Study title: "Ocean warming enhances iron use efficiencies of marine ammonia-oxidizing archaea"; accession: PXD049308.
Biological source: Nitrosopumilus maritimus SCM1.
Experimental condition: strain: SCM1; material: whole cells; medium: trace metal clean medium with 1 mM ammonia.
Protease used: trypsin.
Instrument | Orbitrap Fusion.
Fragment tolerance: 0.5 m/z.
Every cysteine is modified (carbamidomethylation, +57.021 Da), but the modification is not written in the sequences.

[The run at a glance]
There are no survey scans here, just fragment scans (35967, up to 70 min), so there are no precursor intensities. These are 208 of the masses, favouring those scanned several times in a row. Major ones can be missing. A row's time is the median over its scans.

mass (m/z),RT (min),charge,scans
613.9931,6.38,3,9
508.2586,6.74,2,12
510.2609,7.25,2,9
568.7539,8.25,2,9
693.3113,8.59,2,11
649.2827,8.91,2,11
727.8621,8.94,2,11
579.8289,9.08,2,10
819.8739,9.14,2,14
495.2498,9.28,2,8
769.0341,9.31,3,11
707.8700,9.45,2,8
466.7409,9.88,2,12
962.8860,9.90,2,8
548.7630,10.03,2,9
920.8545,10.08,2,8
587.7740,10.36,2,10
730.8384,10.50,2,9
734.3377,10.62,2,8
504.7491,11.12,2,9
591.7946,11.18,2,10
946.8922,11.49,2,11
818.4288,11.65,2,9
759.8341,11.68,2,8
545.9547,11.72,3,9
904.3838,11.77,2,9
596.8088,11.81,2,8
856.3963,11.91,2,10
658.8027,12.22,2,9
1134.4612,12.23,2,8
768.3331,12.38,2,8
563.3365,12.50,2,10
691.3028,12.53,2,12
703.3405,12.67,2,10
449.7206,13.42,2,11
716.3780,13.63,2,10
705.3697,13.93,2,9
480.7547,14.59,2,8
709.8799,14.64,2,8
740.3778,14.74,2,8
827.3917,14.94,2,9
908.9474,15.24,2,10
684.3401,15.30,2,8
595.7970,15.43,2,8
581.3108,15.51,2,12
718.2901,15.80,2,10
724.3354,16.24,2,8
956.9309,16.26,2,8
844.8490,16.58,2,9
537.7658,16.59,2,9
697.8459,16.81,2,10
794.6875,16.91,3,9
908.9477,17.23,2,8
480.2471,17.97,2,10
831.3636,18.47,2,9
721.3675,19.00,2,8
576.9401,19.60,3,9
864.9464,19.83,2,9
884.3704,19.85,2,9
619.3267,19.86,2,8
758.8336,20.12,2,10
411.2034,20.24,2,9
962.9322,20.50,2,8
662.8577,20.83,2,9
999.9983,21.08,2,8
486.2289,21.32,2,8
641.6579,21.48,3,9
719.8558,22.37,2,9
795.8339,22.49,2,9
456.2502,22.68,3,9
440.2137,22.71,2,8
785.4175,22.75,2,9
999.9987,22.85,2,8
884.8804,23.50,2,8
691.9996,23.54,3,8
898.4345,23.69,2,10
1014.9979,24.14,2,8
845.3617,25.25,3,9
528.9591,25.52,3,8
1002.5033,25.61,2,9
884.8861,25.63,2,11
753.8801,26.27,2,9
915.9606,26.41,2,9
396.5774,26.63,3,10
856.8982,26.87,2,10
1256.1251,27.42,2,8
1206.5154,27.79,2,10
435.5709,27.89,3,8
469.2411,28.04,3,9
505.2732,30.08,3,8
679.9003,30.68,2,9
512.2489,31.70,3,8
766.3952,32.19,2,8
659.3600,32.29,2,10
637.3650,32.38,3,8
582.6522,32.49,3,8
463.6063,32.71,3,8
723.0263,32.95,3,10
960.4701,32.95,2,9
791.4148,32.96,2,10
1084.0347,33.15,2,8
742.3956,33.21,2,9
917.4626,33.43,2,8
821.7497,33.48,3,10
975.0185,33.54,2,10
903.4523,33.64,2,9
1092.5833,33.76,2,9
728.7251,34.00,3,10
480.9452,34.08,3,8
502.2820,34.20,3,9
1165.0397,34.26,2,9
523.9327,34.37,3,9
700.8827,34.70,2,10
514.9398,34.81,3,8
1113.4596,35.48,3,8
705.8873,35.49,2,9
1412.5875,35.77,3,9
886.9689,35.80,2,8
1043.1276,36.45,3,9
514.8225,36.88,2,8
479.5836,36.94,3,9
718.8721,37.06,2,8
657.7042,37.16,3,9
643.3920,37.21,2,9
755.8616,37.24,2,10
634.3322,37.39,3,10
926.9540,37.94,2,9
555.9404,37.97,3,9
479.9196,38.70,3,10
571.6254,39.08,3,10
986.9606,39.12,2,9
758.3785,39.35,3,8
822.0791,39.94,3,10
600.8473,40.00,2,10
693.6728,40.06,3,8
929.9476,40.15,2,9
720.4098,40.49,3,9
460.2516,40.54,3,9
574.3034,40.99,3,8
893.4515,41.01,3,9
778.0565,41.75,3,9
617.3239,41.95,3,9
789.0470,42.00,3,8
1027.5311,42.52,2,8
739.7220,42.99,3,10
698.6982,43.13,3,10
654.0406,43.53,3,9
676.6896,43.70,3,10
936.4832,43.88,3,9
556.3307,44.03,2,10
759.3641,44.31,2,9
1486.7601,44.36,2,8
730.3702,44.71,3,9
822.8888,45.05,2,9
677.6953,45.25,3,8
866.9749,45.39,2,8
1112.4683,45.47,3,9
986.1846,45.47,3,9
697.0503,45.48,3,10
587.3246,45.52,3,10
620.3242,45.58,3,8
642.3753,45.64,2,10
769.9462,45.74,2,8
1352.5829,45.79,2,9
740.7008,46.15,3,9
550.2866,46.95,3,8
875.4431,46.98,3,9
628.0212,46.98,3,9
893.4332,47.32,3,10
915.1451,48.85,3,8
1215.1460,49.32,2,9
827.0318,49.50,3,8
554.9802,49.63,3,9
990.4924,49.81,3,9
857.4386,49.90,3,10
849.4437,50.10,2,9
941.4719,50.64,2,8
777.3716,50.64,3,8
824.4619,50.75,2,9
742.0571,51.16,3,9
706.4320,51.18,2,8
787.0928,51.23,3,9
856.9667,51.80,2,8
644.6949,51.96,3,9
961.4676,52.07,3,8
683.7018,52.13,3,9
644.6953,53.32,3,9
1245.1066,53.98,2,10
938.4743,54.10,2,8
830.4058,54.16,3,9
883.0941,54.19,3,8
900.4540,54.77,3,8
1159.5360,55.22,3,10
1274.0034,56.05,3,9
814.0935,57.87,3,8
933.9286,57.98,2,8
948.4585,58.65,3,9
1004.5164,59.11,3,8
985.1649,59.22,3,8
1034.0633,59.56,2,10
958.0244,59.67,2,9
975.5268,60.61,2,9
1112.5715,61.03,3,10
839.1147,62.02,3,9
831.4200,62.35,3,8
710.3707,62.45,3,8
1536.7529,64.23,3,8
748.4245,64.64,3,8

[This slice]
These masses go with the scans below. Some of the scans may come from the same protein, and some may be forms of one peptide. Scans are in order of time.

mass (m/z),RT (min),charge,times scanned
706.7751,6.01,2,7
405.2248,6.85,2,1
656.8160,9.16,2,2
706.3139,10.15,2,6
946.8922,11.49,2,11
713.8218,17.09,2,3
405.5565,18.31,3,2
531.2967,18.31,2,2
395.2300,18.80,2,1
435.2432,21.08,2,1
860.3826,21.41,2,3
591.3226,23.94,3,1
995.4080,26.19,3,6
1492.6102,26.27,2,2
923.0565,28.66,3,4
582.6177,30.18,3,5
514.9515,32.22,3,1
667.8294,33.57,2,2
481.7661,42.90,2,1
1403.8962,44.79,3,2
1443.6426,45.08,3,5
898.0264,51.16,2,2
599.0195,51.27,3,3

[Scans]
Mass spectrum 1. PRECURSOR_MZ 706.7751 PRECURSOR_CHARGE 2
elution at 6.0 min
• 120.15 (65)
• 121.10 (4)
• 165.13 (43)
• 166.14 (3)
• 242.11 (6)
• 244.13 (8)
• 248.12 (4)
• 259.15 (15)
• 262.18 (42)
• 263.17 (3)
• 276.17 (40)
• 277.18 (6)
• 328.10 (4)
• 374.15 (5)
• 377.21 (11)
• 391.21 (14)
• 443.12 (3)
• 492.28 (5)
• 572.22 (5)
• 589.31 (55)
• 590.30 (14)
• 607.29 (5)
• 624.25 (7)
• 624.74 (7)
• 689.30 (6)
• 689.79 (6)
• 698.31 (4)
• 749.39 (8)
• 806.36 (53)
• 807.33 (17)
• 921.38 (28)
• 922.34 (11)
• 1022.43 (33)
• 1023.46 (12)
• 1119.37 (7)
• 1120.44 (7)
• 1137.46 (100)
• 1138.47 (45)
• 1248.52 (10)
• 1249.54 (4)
Annotation:
ion	m/z
y2 +SR	262.18
y3 +D	377.21
y5 +PD	589.31
y6 +C	749.39
y7 +G	806.36
y9 +TD	1022.43
y10 +D	1137.46
b2 +FQ	276.17
b3 +D	391.21
b5 +TD	607.29
y2-H2O	244.13
y5-NH3	572.22
y10-H2O	1119.37
y11-NH3	1248.52
y11-H2O++	624.25
b2-NH3	259.15
b3-NH3	374.15
a2	248.12
y8 or b8	921.38
y9 M+1	1023.46
y10 M+1	1138.47
y11-NH3 M+1	1249.54
Top hit: FQDTDGCPDDSR
Assignment confidence: confident
Protein: Thrombospondin type 3 repeat (Nmar_1526, A9A4W8)

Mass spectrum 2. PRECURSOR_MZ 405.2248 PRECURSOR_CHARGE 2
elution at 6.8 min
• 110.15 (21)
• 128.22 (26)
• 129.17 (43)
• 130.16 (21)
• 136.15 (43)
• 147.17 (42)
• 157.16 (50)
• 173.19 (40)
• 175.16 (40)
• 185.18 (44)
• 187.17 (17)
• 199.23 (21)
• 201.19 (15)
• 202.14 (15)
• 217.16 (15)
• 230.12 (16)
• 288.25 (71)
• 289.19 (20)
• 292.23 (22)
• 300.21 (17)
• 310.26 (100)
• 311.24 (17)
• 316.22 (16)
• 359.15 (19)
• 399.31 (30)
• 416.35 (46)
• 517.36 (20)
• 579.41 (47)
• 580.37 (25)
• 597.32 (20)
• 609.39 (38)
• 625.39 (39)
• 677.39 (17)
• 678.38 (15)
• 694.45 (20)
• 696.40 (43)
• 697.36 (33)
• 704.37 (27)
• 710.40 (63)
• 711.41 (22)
Annotation:
ion	m/z
y1 +K	147.17
y2 +Y	310.26
y5 +SEV	625.39
y6 +A	696.40
b2 +LA	185.18
y1-H2O	129.17
y2-H2O	292.23
a2	157.16
imm Y	136.15
Top hit: LASEVYK
Assignment confidence: probable
Lower-ranked matches: ISGEIYK (unlikely)
Protein: type I site-specific deoxyribonuclease (Nmar_0608, A9A375)

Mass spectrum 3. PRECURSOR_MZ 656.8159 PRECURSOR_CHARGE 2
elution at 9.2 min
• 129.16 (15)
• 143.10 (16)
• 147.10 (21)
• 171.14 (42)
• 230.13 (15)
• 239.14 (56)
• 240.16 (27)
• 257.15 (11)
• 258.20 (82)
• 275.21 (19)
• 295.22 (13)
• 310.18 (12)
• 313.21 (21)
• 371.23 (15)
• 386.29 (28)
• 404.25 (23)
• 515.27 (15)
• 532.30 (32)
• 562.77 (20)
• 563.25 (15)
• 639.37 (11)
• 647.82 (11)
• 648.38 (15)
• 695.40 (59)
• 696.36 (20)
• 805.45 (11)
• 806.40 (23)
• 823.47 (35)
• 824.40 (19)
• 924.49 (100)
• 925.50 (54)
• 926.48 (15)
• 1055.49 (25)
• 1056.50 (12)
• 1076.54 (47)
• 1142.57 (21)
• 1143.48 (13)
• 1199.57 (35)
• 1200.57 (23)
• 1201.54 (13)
Annotation:
ion	m/z
y1 +K	147.10
y2 +Q	275.21
y3 +E	404.25
y4 +Q	532.30
y5 +Y	695.40
y6 +Q	823.47
y7 +T	924.49
y8 +M	1055.49
y9 +S	1142.57
y10 +G	1199.57
b2 +LG	171.14
b3 +S	258.20
y1-H2O	129.16
y2-H2O	257.15
y3-H2O	386.29
y4-NH3	515.27
y6-H2O	805.45
y6-NH3	806.40
y9-H2O++	562.77
b4-H2O	371.23
a2	143.10
a3	230.13
prec-H2O++	647.82
y5 M+1	696.36
y6 M+1	824.40
y7 M+1	925.50
y8 M+1	1056.50
y9 M+1	1143.48
y10 M+1	1200.57
Top hit: LGSMTQYQEQK
Assignment confidence: confident
Protein: Adenosylmethionine-8-amino-7-oxononanoate aminotransferase (bioA, A9A5K7)

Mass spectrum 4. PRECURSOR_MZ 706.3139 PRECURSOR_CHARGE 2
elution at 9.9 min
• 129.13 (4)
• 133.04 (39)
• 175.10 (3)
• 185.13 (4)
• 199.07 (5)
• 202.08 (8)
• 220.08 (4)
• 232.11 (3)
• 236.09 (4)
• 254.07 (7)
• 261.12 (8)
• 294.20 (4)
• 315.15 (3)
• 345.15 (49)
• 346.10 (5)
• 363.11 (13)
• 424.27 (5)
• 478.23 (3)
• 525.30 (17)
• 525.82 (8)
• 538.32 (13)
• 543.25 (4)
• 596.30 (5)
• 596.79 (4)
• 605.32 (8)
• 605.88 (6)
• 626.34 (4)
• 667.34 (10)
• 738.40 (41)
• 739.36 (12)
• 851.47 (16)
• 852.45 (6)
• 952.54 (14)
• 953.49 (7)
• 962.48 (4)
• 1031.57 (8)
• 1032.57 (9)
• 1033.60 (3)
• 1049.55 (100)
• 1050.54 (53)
Annotation:
ion	m/z
y2 +NK	261.12
y3 +Y	424.27
y4 +N	538.32
y5 +E	667.34
y6 +A	738.40
y7 +I	851.47
y8 +T	952.54
y9 +P	1049.55
y9++	525.30
y10++ +C	605.32
b3 +DSC	363.11
y1-H2O	129.13
y9-H2O	1031.57
y9-NH3	1032.57
y10-H2O++	596.30
b2-H2O	185.13
b3-H2O	345.15
b5-H2O	543.25
a2	175.10
y6 M+1	739.36
y7 M+1	852.45
y8 M+1	953.49
y9-NH3 M+1	1033.60
y9 M+1	1050.54
Top hit: DSCPTIAENYNK
Assignment confidence: confident
Protein: Thrombospondin type 3 repeat (Nmar_1526, A9A4W8)

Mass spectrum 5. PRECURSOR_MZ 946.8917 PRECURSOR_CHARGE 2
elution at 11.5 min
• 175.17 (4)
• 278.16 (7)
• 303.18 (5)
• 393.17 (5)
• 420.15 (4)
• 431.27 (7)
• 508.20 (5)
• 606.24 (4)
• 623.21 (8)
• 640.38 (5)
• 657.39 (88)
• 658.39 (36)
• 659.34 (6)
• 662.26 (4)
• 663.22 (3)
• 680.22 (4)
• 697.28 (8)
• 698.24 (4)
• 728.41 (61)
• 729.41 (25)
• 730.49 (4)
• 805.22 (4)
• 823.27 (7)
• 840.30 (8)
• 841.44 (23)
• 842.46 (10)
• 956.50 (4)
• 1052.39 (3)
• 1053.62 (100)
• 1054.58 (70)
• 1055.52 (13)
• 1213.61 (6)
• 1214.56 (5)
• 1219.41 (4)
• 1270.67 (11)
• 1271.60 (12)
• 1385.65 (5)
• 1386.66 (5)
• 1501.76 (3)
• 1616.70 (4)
Annotation:
ion	m/z
y1 +R	175.17
y2 +Q	303.18
y3 +Q	431.27
y5 +PE	657.39
y6 +A	728.41
y7 +I	841.44
y8 +D	956.50
y9 +P	1053.62
y10 +C	1213.61
y11 +G	1270.67
y12 +D	1385.65
b2 +YN	278.16
b3 +D	393.17
b4 +D	508.20
b5 +D	623.21
b6 +G	680.22
b7 +C	840.30
b9 +PD	1052.39
y5-NH3	640.38
b5-NH3	606.24
b6-H2O	662.26
b7-NH3	823.27
b11-NH3	1219.41
y5 M+1	658.39
y6 M+1	729.41
y7 M+1	842.46
y9 M+1	1054.58
y10 M+1	1214.56
y12 M+1	1386.66
Top hit: YNDDDGCPDIAPEQQR
Assignment confidence: confident
Protein: Thrombospondin type 3 repeat (Nmar_1526, A9A4W8)

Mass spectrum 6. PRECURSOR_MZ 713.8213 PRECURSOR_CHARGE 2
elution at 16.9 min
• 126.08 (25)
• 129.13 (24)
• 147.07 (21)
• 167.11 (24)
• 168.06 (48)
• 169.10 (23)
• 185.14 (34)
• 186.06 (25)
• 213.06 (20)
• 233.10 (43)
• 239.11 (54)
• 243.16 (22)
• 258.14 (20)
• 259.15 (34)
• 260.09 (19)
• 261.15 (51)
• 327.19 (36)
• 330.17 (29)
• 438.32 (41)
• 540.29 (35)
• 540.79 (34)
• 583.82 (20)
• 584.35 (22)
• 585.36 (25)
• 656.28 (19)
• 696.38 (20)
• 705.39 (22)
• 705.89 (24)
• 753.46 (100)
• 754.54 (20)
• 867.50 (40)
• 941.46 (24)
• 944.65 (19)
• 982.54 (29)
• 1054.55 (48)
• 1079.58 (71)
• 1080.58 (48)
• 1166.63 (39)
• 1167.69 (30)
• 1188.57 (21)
Annotation:
ion	m/z
y1 +K	147.07
y3 +YQ	438.32
y4 +F	585.36
y6 +PA	753.46
y7 +N	867.50
y8 +D	982.54
y9 +P	1079.58
y9++	540.29
y10 +S	1166.63
y10++	583.82
b2 +EM	261.15
y1-H2O	129.13
y2-NH3	258.14
b2-H2O	243.16
b3-H2O	330.17
a2	233.10
b6-H2O or y5	656.28
y6 M+1	754.54
y9 M+1	1080.58
y10 M+1	1167.69
Top hit: EMSPDNPAFYQK
Assignment confidence: confident
Protein: type I site-specific deoxyribonuclease (Nmar_0608, A9A375)

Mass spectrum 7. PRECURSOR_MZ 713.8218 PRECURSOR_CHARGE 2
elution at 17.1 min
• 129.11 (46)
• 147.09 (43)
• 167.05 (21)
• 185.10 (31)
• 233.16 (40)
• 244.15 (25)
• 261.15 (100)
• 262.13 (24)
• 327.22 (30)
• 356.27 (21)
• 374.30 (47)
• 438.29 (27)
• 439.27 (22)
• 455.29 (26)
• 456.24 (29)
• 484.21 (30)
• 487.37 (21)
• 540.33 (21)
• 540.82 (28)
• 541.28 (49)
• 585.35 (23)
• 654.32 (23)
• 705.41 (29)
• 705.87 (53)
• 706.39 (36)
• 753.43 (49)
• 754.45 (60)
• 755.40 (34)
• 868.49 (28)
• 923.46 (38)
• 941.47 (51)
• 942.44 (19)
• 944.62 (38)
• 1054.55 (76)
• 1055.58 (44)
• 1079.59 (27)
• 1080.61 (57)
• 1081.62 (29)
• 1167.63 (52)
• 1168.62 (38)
The same precursor as scan 6 and at about the same time. Recurring here: scan 6's b2, y1, y3, y4, y6, y9 and y9++.
Annotation:
ion	m/z
y1 +K	147.09
y3 +YQ	438.29
y4 +F	585.35
y6 +PA	753.43
y9 +PDN	1079.59
y9++	540.33
b2 +EM	261.15
y1-H2O	129.11
a2	233.16
Top hit: EMSPDNPAFYQK
Assignment confidence: confident
Protein: type I site-specific deoxyribonuclease (Nmar_0608, A9A375)

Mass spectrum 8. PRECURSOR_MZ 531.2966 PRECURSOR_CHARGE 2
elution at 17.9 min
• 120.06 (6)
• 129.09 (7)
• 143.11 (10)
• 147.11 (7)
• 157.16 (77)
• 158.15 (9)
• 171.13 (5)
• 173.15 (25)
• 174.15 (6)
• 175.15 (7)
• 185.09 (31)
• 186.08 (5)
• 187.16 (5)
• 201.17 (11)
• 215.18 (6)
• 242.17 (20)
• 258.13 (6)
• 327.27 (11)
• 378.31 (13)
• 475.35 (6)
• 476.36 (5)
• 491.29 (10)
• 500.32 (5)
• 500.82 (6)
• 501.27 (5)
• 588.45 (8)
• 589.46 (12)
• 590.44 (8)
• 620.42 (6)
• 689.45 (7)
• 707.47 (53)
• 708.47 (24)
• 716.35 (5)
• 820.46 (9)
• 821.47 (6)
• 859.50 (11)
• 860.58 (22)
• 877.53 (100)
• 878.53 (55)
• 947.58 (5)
Annotation:
ion	m/z
y1 +K	147.11
y4 +SGS	378.31
y5 +I	491.29
y6 +E	620.42
y7 +S	707.47
y8 +I	820.46
y9 +G	877.53
b2 +AI	185.09
b3 +G	242.17
y1-H2O	129.09
y7-H2O	689.45
y9-H2O	859.50
a2	157.16
a4	327.27
y7 M+1	708.47
y8 M+1	821.47
y9 M+1	878.53
Top hit: AIGISEISGSK
Assignment confidence: confident
Protein: type I site-specific deoxyribonuclease (Nmar_0608, A9A375)

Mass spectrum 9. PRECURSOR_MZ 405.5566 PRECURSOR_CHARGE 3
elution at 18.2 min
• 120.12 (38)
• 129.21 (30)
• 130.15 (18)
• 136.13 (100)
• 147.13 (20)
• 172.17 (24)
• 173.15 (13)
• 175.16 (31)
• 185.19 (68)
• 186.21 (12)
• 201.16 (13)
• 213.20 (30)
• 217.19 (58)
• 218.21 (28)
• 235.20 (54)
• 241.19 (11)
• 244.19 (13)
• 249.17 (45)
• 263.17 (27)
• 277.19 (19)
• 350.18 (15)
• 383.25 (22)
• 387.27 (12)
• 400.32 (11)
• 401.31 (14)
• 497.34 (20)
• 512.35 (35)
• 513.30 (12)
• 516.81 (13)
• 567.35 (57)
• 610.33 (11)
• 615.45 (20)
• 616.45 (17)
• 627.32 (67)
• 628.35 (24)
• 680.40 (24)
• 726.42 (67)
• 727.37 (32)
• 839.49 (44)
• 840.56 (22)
Annotation:
ion	m/z
y1 +R	175.16
y3 +AH	383.25
y4 +E	512.35
y5 +D	627.32
y6 +V	726.42
y7 +L	839.49
b2 +IY	277.19
y5-NH3	610.33
a2	249.17
imm Y	136.13
y4 M+1	513.30
y5 M+1	628.35
y6 M+1	727.37
y7 M+1	840.56
Top hit: IYVLVDEAHR
Assignment confidence: confident
Protein: type I site-specific deoxyribonuclease (Nmar_0608, A9A375)

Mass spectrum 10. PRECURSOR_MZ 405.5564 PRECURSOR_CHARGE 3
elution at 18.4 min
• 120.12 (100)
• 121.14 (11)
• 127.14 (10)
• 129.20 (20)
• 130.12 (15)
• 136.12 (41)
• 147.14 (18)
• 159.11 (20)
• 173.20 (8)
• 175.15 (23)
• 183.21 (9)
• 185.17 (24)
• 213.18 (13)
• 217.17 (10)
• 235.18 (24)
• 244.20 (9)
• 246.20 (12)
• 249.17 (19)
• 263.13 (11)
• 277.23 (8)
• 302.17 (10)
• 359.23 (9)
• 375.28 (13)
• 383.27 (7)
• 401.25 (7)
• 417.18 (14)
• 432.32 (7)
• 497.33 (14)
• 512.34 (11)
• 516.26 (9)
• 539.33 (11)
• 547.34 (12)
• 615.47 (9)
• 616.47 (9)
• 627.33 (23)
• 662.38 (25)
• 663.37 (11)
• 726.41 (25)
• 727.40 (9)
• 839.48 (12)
Same precursor as scan 9 and at about the same time. The peaks in common include that scan's b2, y1, y3, y4, y5, y6 and y7.
Annotation:
ion	m/z
y1 +R	175.15
y3 +AH	383.27
y4 +E	512.34
y5 +D	627.33
y6 +V	726.41
y7 +L	839.48
b2 +IY	277.23
a2	249.17
imm Y	136.12
y6 M+1	727.40
Top hit: IYVLVDEAHR
Assignment confidence: confident
Protein: type I site-specific deoxyribonuclease (Nmar_0608, A9A375)

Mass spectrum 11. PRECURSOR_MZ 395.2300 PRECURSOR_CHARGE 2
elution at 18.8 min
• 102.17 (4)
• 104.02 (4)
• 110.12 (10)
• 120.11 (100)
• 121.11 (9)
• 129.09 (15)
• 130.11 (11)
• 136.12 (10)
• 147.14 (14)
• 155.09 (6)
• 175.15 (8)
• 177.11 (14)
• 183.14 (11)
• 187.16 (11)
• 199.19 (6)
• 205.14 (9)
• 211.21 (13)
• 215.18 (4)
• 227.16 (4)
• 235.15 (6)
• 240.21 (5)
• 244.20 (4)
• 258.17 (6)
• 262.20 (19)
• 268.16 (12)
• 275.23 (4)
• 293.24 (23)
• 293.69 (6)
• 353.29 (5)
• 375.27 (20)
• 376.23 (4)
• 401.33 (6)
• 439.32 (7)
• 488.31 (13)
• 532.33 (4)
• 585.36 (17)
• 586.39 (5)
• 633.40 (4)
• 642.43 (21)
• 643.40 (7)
Annotation:
ion	m/z
y1 +K	147.14
y2 +D	262.20
y3 +I	375.27
y4 +L	488.31
y5 +P	585.36
y5++	293.24
y6 +G	642.43
b2 +FG	205.14
b6	643.40
y1-H2O	129.09
y2-H2O	244.20
b2-H2O	187.16
a2	177.11
y3 M+1	376.23
y5 M+1	586.39
Top hit: FGPLIDK
Assignment confidence: confident
Protein: type I site-specific deoxyribonuclease (Nmar_0608, A9A375)

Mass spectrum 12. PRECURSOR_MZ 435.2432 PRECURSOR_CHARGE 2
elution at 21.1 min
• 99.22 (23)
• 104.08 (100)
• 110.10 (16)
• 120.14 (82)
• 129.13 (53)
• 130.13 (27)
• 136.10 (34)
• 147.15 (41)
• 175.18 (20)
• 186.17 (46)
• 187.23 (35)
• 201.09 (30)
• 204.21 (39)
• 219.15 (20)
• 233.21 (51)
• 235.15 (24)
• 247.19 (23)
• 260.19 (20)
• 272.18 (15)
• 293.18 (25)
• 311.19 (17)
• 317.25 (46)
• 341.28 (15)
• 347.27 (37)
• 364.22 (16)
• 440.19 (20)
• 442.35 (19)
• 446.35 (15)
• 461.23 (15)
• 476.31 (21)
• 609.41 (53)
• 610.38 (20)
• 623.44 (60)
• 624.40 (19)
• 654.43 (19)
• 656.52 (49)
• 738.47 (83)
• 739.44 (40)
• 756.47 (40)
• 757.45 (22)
Annotation:
ion	m/z
y1 +K	147.15
y2 +G	204.21
y3 +I	317.25
y4 +E	446.35
y5 +Y	609.41
y6 +F	756.47
y1-H2O	129.13
y2-H2O	186.17
a2	233.21
imm F	120.14
imm Y	136.10
y5 M+1	610.38
y6 M+1	757.45
Top hit: IFYEIGK
Assignment confidence: confident
Protein: Adenosylmethionine-8-amino-7-oxononanoate aminotransferase (bioA, A9A5K7)

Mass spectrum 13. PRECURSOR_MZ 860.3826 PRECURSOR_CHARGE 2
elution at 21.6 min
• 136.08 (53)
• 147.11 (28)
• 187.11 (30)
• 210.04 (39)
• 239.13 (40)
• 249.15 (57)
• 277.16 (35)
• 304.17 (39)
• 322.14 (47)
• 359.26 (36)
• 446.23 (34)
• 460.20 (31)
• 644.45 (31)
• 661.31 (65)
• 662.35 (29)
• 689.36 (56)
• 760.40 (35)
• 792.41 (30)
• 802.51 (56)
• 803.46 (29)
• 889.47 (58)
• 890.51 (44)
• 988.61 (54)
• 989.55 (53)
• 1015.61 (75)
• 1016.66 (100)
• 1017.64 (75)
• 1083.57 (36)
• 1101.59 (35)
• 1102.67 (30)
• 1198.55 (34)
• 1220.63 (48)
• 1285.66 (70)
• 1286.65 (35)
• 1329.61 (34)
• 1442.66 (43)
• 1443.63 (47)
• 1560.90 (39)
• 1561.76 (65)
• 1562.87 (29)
Annotation:
ion	m/z
y1 +K	147.11
y6	792.41
y8 +YQ	1083.57
y9 +D	1198.55
y10 +S	1285.66
b3 +GYT	322.14
b3-H2O	304.17
imm Y	136.08
y10 M+1	1286.65
Top hit: GYTLSDYQNECLEK
Assignment confidence: probable
Protein: Adenosylmethionine-8-amino-7-oxononanoate aminotransferase (bioA, A9A5K7)

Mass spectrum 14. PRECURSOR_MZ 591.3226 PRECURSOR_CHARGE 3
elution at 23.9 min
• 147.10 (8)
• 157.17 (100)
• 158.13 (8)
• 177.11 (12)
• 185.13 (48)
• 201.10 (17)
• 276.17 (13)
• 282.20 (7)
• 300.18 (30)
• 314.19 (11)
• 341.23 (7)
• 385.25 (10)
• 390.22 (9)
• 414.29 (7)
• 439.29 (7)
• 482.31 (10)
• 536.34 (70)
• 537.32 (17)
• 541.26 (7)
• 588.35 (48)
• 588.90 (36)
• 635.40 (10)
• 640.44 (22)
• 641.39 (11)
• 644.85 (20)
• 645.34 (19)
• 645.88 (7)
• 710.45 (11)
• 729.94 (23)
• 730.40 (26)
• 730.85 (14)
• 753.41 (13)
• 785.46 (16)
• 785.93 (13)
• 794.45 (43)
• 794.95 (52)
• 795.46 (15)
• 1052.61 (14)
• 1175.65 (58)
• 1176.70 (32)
Annotation:
ion	m/z
y1 +K	147.10
y2 +E	276.17
y3 +Y	439.29
y4 +P	536.34
y5 +V	635.40
y8++ +KEA	482.31
y10 +PD	1175.65
y10++	588.35
y11++ +L	644.85
y13++ +AV	729.94
y14++ +E	794.45
b2 +AL	185.13
b3 +E	314.19
b4 +A	385.25
y14-H2O++	785.46
a2	157.17
y4 M+1	537.32
y10 M+1	1176.70
Top hit: ALEAVLPDKEAVPYEK
Assignment confidence: confident
Protein: type I site-specific deoxyribonuclease (Nmar_0608, A9A375)

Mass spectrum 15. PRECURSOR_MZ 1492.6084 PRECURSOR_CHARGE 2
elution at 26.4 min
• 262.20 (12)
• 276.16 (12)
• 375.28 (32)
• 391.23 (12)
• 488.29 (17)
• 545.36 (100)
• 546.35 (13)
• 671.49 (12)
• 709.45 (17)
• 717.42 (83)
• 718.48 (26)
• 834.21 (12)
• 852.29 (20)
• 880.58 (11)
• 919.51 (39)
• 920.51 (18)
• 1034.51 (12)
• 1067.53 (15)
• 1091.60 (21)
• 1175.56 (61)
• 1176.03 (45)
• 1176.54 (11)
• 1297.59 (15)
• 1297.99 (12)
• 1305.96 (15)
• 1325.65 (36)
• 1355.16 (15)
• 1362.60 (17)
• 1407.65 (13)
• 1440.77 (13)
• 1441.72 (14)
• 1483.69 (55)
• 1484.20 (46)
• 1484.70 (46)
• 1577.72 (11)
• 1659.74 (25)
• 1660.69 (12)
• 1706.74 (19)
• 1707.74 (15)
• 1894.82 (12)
Annotation:
ion	m/z
y2 +DK	262.20
y3 +I	375.28
y4 +I	488.29
y5 +G	545.36
y7 +GD	717.42
y9 +SD	919.51
y10 +D	1034.51
y11 +G	1091.60
y13 +SF	1325.65
y14 +D	1440.77
y15 +H	1577.72
y16 +E	1706.74
y22++	1175.56
y24++ +ED	1297.59
y25++ +D	1355.16
b2 +FQ	276.16
b3 +D	391.23
b7	852.29
b12	1407.65
b14 +HD	1659.74
b7-H2O	834.21
prec-H2O++	1483.69
y5 M+1	546.35
y7 M+1	718.48
y9 M+1	920.51
y14 M+1	1441.72
b14 M+1	1660.69
y16 M+1	1707.74
Top hit: FQDEDGCPDTIEHDSFGDSDGDGIIDK
Assignment confidence: confident
Protein: Thrombospondin type 3 repeat (Nmar_1526, A9A4W8)

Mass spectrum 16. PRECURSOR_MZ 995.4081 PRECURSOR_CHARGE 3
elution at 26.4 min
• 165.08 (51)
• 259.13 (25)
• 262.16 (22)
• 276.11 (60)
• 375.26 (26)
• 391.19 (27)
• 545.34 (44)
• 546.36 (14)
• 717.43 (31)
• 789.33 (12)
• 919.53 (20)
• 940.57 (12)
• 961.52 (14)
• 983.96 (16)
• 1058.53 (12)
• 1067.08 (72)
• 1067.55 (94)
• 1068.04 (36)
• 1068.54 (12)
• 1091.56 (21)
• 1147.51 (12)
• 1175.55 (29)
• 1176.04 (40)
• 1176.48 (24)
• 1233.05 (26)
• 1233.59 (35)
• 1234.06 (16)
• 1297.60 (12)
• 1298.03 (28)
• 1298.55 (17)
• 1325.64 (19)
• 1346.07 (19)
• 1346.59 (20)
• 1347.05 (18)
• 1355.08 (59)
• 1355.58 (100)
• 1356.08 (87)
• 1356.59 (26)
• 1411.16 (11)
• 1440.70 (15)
The same neutral mass as scan 15, in a different charge state and at about the same time. Recurring here: scan 15's y7, y9, y11, y13, y14, y22++, y24++ and y25++.
Annotation:
ion	m/z
y2 +DK	262.16
y3 +I	375.26
y5 +GI	545.34
y7 +GD	717.43
y9 +SD	919.53
y11 +GD	1091.56
y13 +SF	1325.64
y14 +D	1440.70
y15++ +H	789.33
y20++	1067.08
y22++ +GC	1175.55
y23++ +D	1233.05
y24++ +E	1298.03
y25++ +D	1355.08
b2 +FQ	276.11
b3 +D	391.19
y25-H2O++	1346.07
b2-NH3	259.13
y5 M+1	546.36
Top hit: FQDEDGCPDTIEHDSFGDSDGDGIIDK
Assignment confidence: confident
Protein: Thrombospondin type 3 repeat (Nmar_1526, A9A4W8)

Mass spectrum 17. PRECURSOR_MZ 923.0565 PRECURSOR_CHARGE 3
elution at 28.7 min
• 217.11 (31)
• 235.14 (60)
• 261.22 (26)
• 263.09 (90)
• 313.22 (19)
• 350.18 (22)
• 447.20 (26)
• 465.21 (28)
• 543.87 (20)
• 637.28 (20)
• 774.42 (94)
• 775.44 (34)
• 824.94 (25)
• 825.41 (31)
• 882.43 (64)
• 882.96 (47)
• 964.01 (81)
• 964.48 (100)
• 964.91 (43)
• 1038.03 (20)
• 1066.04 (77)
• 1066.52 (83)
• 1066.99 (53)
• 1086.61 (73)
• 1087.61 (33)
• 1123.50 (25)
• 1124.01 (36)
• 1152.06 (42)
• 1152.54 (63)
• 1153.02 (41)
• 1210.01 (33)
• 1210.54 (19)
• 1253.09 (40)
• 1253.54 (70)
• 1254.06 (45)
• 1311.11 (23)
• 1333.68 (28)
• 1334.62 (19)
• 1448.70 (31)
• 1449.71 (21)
Annotation:
ion	m/z
y2 +NK	261.22
y3 +W	447.20
y6 +PET	774.42
y9 +PSK	1086.61
y9++	543.87
y11 +SC	1333.68
y12 +D	1448.70
y14++ +SI	824.94
y15++ +D	882.43
y16++ +Y	964.01
y18++ +GF	1066.04
y19++ +D	1123.50
y20++ +G	1152.06
y21++ +D	1210.01
y22++ +S	1253.09
b2 +FD	263.09
b3 +S	350.18
b4 +D	465.21
b6 +GD	637.28
b22++	1254.06
a2	235.14
y6 M+1	775.44
y9 M+1	1087.61
y11 M+1	1334.62
y12 M+1	1449.71
Top hit: FDSDGDGFYDSIDSCPSKPETWNK
Assignment confidence: confident
Protein: Thrombospondin type 3 repeat (Nmar_1526, A9A4W8)

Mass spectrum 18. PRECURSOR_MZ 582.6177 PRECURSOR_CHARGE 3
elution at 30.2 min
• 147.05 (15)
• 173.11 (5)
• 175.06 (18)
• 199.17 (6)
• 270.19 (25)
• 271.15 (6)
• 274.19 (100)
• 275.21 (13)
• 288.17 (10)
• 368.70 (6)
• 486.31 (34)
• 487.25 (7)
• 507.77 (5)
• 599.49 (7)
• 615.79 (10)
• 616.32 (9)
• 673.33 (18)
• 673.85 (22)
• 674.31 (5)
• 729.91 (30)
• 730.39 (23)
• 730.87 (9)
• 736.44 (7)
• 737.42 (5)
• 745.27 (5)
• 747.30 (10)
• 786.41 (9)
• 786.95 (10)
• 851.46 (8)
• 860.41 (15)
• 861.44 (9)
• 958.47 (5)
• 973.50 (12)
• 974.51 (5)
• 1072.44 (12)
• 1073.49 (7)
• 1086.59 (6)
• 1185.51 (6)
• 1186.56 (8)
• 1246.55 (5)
Annotation:
ion	m/z
y2 +VR	274.19
y4 +PD	486.31
y5 +I	599.49
y6 +H	736.44
y6++	368.70
y7 +D	851.46
y8++ +Y	507.77
y10++ +TD	615.79
y11++ +D	673.33
y12++ +L	729.91
b3 +SSL	288.17
b3-H2O	270.19
a2	147.05
b2 or y1	175.06
y13++ or b14++	786.41
y4 M+1	487.25
Top hit: SSLLDTDYDHIPDVR
Assignment confidence: confident
Protein: Thrombospondin type 3 repeat (Nmar_1526, A9A4W8)

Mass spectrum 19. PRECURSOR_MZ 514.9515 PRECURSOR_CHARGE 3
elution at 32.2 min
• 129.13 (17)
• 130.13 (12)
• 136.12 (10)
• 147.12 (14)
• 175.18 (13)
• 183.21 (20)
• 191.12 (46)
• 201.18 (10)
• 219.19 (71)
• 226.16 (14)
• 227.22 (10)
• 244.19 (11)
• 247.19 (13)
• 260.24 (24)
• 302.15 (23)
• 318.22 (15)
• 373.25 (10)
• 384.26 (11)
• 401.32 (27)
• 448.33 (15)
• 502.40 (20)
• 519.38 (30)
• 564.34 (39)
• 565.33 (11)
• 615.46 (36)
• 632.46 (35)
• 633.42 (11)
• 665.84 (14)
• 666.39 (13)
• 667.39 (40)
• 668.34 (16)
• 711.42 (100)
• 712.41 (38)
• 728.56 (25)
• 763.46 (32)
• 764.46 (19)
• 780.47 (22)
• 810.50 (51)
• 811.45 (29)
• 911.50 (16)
Annotation:
ion	m/z
y1 +K	147.12
y2 +I	260.24
y4 +GM	448.33
y5 +A	519.38
y6 +L	632.46
y7 +M	763.46
b2 +KP	226.16
b6	667.39
b7 +I	780.47
b8 +M	911.50
y1-H2O	129.13
y3-H2O	373.25
y5-NH3	502.40
y6 M+1	633.42
b6 M+1	668.34
y7 M+1	764.46
Top hit: KPTPQDIMLAGMIK
Assignment confidence: confident
Protein: type I site-specific deoxyribonuclease (Nmar_0608, A9A375)

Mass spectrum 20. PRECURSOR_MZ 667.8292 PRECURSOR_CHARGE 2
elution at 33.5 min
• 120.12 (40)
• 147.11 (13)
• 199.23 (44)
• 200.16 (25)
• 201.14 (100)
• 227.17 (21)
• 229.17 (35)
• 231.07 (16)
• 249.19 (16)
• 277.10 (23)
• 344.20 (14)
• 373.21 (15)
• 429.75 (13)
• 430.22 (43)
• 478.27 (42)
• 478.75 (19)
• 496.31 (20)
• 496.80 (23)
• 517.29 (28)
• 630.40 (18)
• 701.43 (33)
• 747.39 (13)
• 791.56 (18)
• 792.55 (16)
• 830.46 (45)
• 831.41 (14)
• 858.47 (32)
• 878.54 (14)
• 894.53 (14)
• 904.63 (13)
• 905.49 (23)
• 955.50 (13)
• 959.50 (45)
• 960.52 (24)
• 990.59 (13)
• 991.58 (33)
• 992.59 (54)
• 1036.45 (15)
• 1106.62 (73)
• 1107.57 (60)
Annotation:
ion	m/z
y1 +K	147.11
y3 +PE	373.21
y4 +G	430.22
y5 +S	517.29
y6 +L	630.40
y7 +A	701.43
y8 +E	830.46
y9 +E	959.50
y10 +F	1106.62
b2 +DI	229.17
b8	905.49
a2	201.14
imm F	120.12
y8 M+1	831.41
y9 M+1	960.52
y10 M+1	1107.57
Top hit: DIFEEALSGPEK
Assignment confidence: confident
Protein: type I site-specific deoxyribonuclease (Nmar_0608, A9A375)

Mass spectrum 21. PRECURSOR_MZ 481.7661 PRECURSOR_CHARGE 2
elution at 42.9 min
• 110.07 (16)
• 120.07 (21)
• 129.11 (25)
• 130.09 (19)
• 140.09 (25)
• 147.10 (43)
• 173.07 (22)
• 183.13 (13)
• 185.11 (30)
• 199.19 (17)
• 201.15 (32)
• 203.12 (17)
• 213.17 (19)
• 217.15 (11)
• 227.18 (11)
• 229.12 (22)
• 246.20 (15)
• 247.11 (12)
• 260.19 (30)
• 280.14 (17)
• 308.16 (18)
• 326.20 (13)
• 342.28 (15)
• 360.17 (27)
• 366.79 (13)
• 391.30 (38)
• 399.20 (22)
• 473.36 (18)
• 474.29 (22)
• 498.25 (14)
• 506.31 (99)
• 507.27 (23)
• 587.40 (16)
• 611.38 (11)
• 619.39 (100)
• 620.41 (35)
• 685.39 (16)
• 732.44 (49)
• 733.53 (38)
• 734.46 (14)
Annotation:
ion	m/z
y1 +K	147.10
y2 +L	260.19
y3 +M	391.30
y4 +D	506.31
y5 +L	619.39
y6 +L	732.44
y6++	366.79
y1-H2O	129.11
b2-H2O	213.17
b3-H2O	326.20
b6-H2O	685.39
a2	203.12
y4 M+1	507.27
y5 M+1	620.41
Top hit: ETLLDMLK
Assignment confidence: confident
Protein: type I site-specific deoxyribonuclease (Nmar_0608, A9A375)

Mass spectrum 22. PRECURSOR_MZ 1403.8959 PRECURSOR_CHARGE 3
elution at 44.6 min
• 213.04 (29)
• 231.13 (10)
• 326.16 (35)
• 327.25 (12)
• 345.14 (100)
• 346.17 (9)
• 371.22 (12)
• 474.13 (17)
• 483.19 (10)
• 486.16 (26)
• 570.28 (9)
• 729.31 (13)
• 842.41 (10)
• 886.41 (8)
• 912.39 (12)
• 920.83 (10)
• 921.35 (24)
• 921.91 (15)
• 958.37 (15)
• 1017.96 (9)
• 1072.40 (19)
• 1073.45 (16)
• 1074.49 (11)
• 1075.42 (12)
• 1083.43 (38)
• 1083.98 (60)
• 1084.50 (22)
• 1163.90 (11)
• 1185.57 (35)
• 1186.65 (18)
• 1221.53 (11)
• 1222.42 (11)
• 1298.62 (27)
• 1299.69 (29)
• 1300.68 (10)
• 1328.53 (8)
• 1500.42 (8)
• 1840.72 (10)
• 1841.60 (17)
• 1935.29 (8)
Annotation:
ion	m/z
y3 +PDN	345.14
y11	1221.53
y16	1840.72
y16++	920.83
y19++ +PLD	1083.43
y20++ +C	1163.90
b6	729.31
b7 +L	842.41
b9 +DD	1072.40
b15++	886.41
y2-NH3	231.13
b10 or b20++	1185.57
b11 or b22++	1298.62
b9 M+1	1073.45
Top hit: FVHDDDLDDIINDEDLCPLDPEDYDGDRDTDGCPDN
Assignment confidence: probable
Protein: Thrombospondin type 3 repeat (Nmar_1526, A9A4W8)

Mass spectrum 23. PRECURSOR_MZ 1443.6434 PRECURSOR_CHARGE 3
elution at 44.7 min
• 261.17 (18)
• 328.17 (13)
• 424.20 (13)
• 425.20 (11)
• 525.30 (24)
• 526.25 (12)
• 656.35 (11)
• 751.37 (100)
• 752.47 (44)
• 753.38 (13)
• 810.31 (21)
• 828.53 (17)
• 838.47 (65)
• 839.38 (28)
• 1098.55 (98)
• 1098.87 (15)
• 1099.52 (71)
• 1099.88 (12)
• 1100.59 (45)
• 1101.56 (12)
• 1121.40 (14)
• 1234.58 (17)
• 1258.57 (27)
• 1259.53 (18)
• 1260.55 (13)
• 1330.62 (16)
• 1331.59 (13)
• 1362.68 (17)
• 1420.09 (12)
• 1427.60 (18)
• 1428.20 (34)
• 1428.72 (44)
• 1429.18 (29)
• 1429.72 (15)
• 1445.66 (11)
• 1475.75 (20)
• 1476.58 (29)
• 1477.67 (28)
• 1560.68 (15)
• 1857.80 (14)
Annotation:
ion	m/z
y2 +NK	261.17
y3 +Y	424.20
y4 +T	525.30
y6 +PE	751.37
y7 +S	838.47
y9 +PY	1098.55
y10 +C	1258.57
b7	810.31
b10 +PDV	1121.40
b11 +L	1234.58
b12 +Q	1362.68
b13 +L	1475.75
y12-NH3 or y27++	1427.60
y6 M+1	752.47
y7 M+1	839.38
y10 M+1	1259.53
Top hit: FQDSDGCPDVLQLPISGDADGDGLLNANDACPYSPETYNK
Assignment confidence: probable
Protein: Thrombospondin type 3 repeat (Nmar_1526, A9A4W8)

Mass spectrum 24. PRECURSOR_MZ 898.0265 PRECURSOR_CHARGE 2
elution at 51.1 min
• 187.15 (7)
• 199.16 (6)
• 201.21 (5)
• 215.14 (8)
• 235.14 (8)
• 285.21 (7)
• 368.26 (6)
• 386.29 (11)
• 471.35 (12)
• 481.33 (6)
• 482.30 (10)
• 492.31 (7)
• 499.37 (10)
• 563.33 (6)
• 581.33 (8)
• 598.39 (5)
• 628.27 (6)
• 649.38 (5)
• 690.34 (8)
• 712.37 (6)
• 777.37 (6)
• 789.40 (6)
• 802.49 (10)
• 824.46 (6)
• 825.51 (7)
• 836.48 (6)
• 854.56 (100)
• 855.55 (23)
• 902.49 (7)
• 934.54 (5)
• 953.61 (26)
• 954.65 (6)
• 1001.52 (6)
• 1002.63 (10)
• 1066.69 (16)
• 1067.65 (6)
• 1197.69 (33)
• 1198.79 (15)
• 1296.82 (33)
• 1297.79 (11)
Annotation:
ion	m/z
y8	854.56
y9 +V	953.61
y10 +L	1066.69
y11 +M	1197.69
y12 +V	1296.82
y12++	649.38
b2 +TL	215.14
b4 +GN	386.29
b5 +I	499.37
b6 +V	598.39
y8-H2O	836.48
b4-H2O	368.26
b5-H2O	481.33
b5-NH3	482.30
b6-NH3	581.33
b7-NH3	712.37
b8-H2O	824.46
b8-NH3	825.51
a2	187.15
a5	471.35
y8 M+1	855.55
y9 M+1	954.65
y10 M+1	1067.65
y11 M+1	1198.79
y12 M+1	1297.79
Top hit: TLGNIVMLVPPLAISEK
Assignment confidence: probable
Protein: Adenosylmethionine-8-amino-7-oxononanoate aminotransferase (bioA, A9A5K7)

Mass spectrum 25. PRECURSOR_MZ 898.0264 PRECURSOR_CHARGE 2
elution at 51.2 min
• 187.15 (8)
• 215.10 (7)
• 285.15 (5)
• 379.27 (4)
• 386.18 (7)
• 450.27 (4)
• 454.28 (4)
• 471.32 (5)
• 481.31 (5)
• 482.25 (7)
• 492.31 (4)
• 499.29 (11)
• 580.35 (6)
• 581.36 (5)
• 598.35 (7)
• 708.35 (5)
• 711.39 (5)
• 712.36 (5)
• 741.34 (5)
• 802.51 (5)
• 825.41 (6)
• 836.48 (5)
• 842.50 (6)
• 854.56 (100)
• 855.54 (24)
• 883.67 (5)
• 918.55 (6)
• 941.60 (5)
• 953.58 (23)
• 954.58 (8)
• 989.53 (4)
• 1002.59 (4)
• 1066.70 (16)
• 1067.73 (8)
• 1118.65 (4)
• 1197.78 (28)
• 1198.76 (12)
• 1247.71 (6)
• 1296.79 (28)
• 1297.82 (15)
Same precursor as scan 24 and at about the same time. The peaks in common include that scan's b4, b5, b6, y8, y9, y10, y11 and y12.
Annotation:
ion	m/z
y8	854.56
y9 +V	953.58
y10 +L	1066.70
y11 +M	1197.78
y12 +V	1296.79
b2 +TL	215.10
b4 +GN	386.18
b5 +I	499.29
b6 +V	598.35
b8 +ML	842.50
b9 +V	941.60
y8-H2O	836.48
b5-H2O	481.31
b5-NH3	482.25
b6-H2O	580.35
b7-H2O	711.39
b8-NH3	825.41
b11-NH3	1118.65
a2	187.15
a5	471.32
y8 M+1	855.54
y9 M+1	954.58
y10 M+1	1067.73
y11 M+1	1198.76
y12 M+1	1297.82
Top hit: TLGNIVMLVPPLAISEK
Assignment confidence: probable
Protein: Adenosylmethionine-8-amino-7-oxononanoate aminotransferase (bioA, A9A5K7)

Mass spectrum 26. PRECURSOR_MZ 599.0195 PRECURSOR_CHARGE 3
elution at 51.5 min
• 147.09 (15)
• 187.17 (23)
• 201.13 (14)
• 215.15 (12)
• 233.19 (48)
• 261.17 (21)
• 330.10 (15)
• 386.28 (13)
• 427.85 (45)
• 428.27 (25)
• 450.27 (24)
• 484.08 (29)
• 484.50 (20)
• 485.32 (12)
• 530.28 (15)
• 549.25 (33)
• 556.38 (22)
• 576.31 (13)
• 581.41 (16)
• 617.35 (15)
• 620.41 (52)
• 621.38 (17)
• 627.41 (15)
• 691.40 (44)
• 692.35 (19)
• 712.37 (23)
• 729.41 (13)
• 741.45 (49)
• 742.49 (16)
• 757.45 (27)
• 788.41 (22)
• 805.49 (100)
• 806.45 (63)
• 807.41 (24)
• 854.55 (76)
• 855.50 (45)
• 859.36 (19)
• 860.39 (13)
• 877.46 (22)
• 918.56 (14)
The same neutral mass as scan 25, in a different charge state and at about the same time. The peaks in common include scan 25's b2, b4 and y8.
Annotation:
ion	m/z
y1 +K	147.09
y7	757.45
y8 +P	854.55
y8++	427.85
b2 +TL	215.15
b4 +GN	386.28
b7 +IVM	729.41
y5-NH3	530.28
b6-NH3	581.41
b7-NH3	712.37
a2	187.17
y8 M+1	855.50
Top hit: TLGNIVMLVPPLAISEK
Assignment confidence: probable
Protein: Adenosylmethionine-8-amino-7-oxononanoate aminotransferase (bioA, A9A5K7)

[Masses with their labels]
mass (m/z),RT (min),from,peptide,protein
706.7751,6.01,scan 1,FQDTDGCPDDSR,Thrombospondin type 3 repeat (A9A4W8)
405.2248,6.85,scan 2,LASEVYK,type I site-specific deoxyribonuclease (A9A375)
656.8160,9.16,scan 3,LGSMTQYQEQK,bioA
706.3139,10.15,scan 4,DSCPTIAENYNK,Thrombospondin type 3 repeat (A9A4W8)
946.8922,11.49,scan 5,YNDDDGCPDIAPEQQR,Thrombospondin type 3 repeat (A9A4W8)
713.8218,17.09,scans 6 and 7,EMSPDNPAFYQK,type I site-specific deoxyribonuclease (A9A375)
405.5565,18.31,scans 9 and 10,IYVLVDEAHR,type I site-specific deoxyribonuclease (A9A375)
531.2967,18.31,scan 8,AIGISEISGSK,type I site-specific deoxyribonuclease (A9A375)
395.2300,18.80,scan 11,FGPLIDK,type I site-specific deoxyribonuclease (A9A375)
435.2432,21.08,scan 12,IFYEIGK,bioA
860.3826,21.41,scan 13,GYTLSDYQNECLEK,bioA
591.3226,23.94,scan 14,ALEAVLPDKEAVPYEK,type I site-specific deoxyribonuclease (A9A375)
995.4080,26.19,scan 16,FQDEDGCPDTIEHDSFGDSDGDGIIDK,Thrombospondin type 3 repeat (A9A4W8)
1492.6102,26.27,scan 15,FQDEDGCPDTIEHDSFGDSDGDGIIDK,Thrombospondin type 3 repeat (A9A4W8)
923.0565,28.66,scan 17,FDSDGDGFYDSIDSCPSKPETWNK,Thrombospondin type 3 repeat (A9A4W8)
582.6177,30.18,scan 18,SSLLDTDYDHIPDVR,Thrombospondin type 3 repeat (A9A4W8)
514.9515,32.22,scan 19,KPTPQDIMLAGMIK,type I site-specific deoxyribonuclease (A9A375)
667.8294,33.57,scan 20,DIFEEALSGPEK,type I site-specific deoxyribonuclease (A9A375)
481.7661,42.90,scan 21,ETLLDMLK,type I site-specific deoxyribonuclease (A9A375)
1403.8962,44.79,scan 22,FVHDDDLDDIINDEDLCPLDPEDYDGDRDTDGCPDN,Thrombospondin type 3 repeat (A9A4W8)
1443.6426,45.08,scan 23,FQDSDGCPDVLQLPISGDADGDGLLNANDACPYSPETYNK,Thrombospondin type 3 repeat (A9A4W8)
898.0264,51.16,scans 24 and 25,TLGNIVMLVPPLAISEK,bioA
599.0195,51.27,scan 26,TLGNIVMLVPPLAISEK,bioA

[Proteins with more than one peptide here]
- Scans 1, 4, 5, 15, 16, 17, 18, 22 and 23: 8 peptides of Thrombospondin type 3 repeat (Nmar_1526, A9A4W8). These scans cover residues 259-298, 437-490, 545-556 and 647-722 of its 722 residues.
- Scans 2, 6, 7, 8, 9, 10, 11, 14, 19, 20 and 21: 9 peptides of type I site-specific deoxyribonuclease (Nmar_0608, A9A375). These scans cover residues 258-271, 273-280, 419-428, 466-472, 762-777, 817-827, 862-873, 901-912 and 992-998 of its 1006 residues.
- Scans 3, 12, 13, 24, 25 and 26: 4 peptides of Adenosylmethionine-8-amino-7-oxononanoate aminotransferase (bioA, A9A5K7). These scans cover residues 165-178, 238-248, 375-381 and 389-405 of its 426 residues.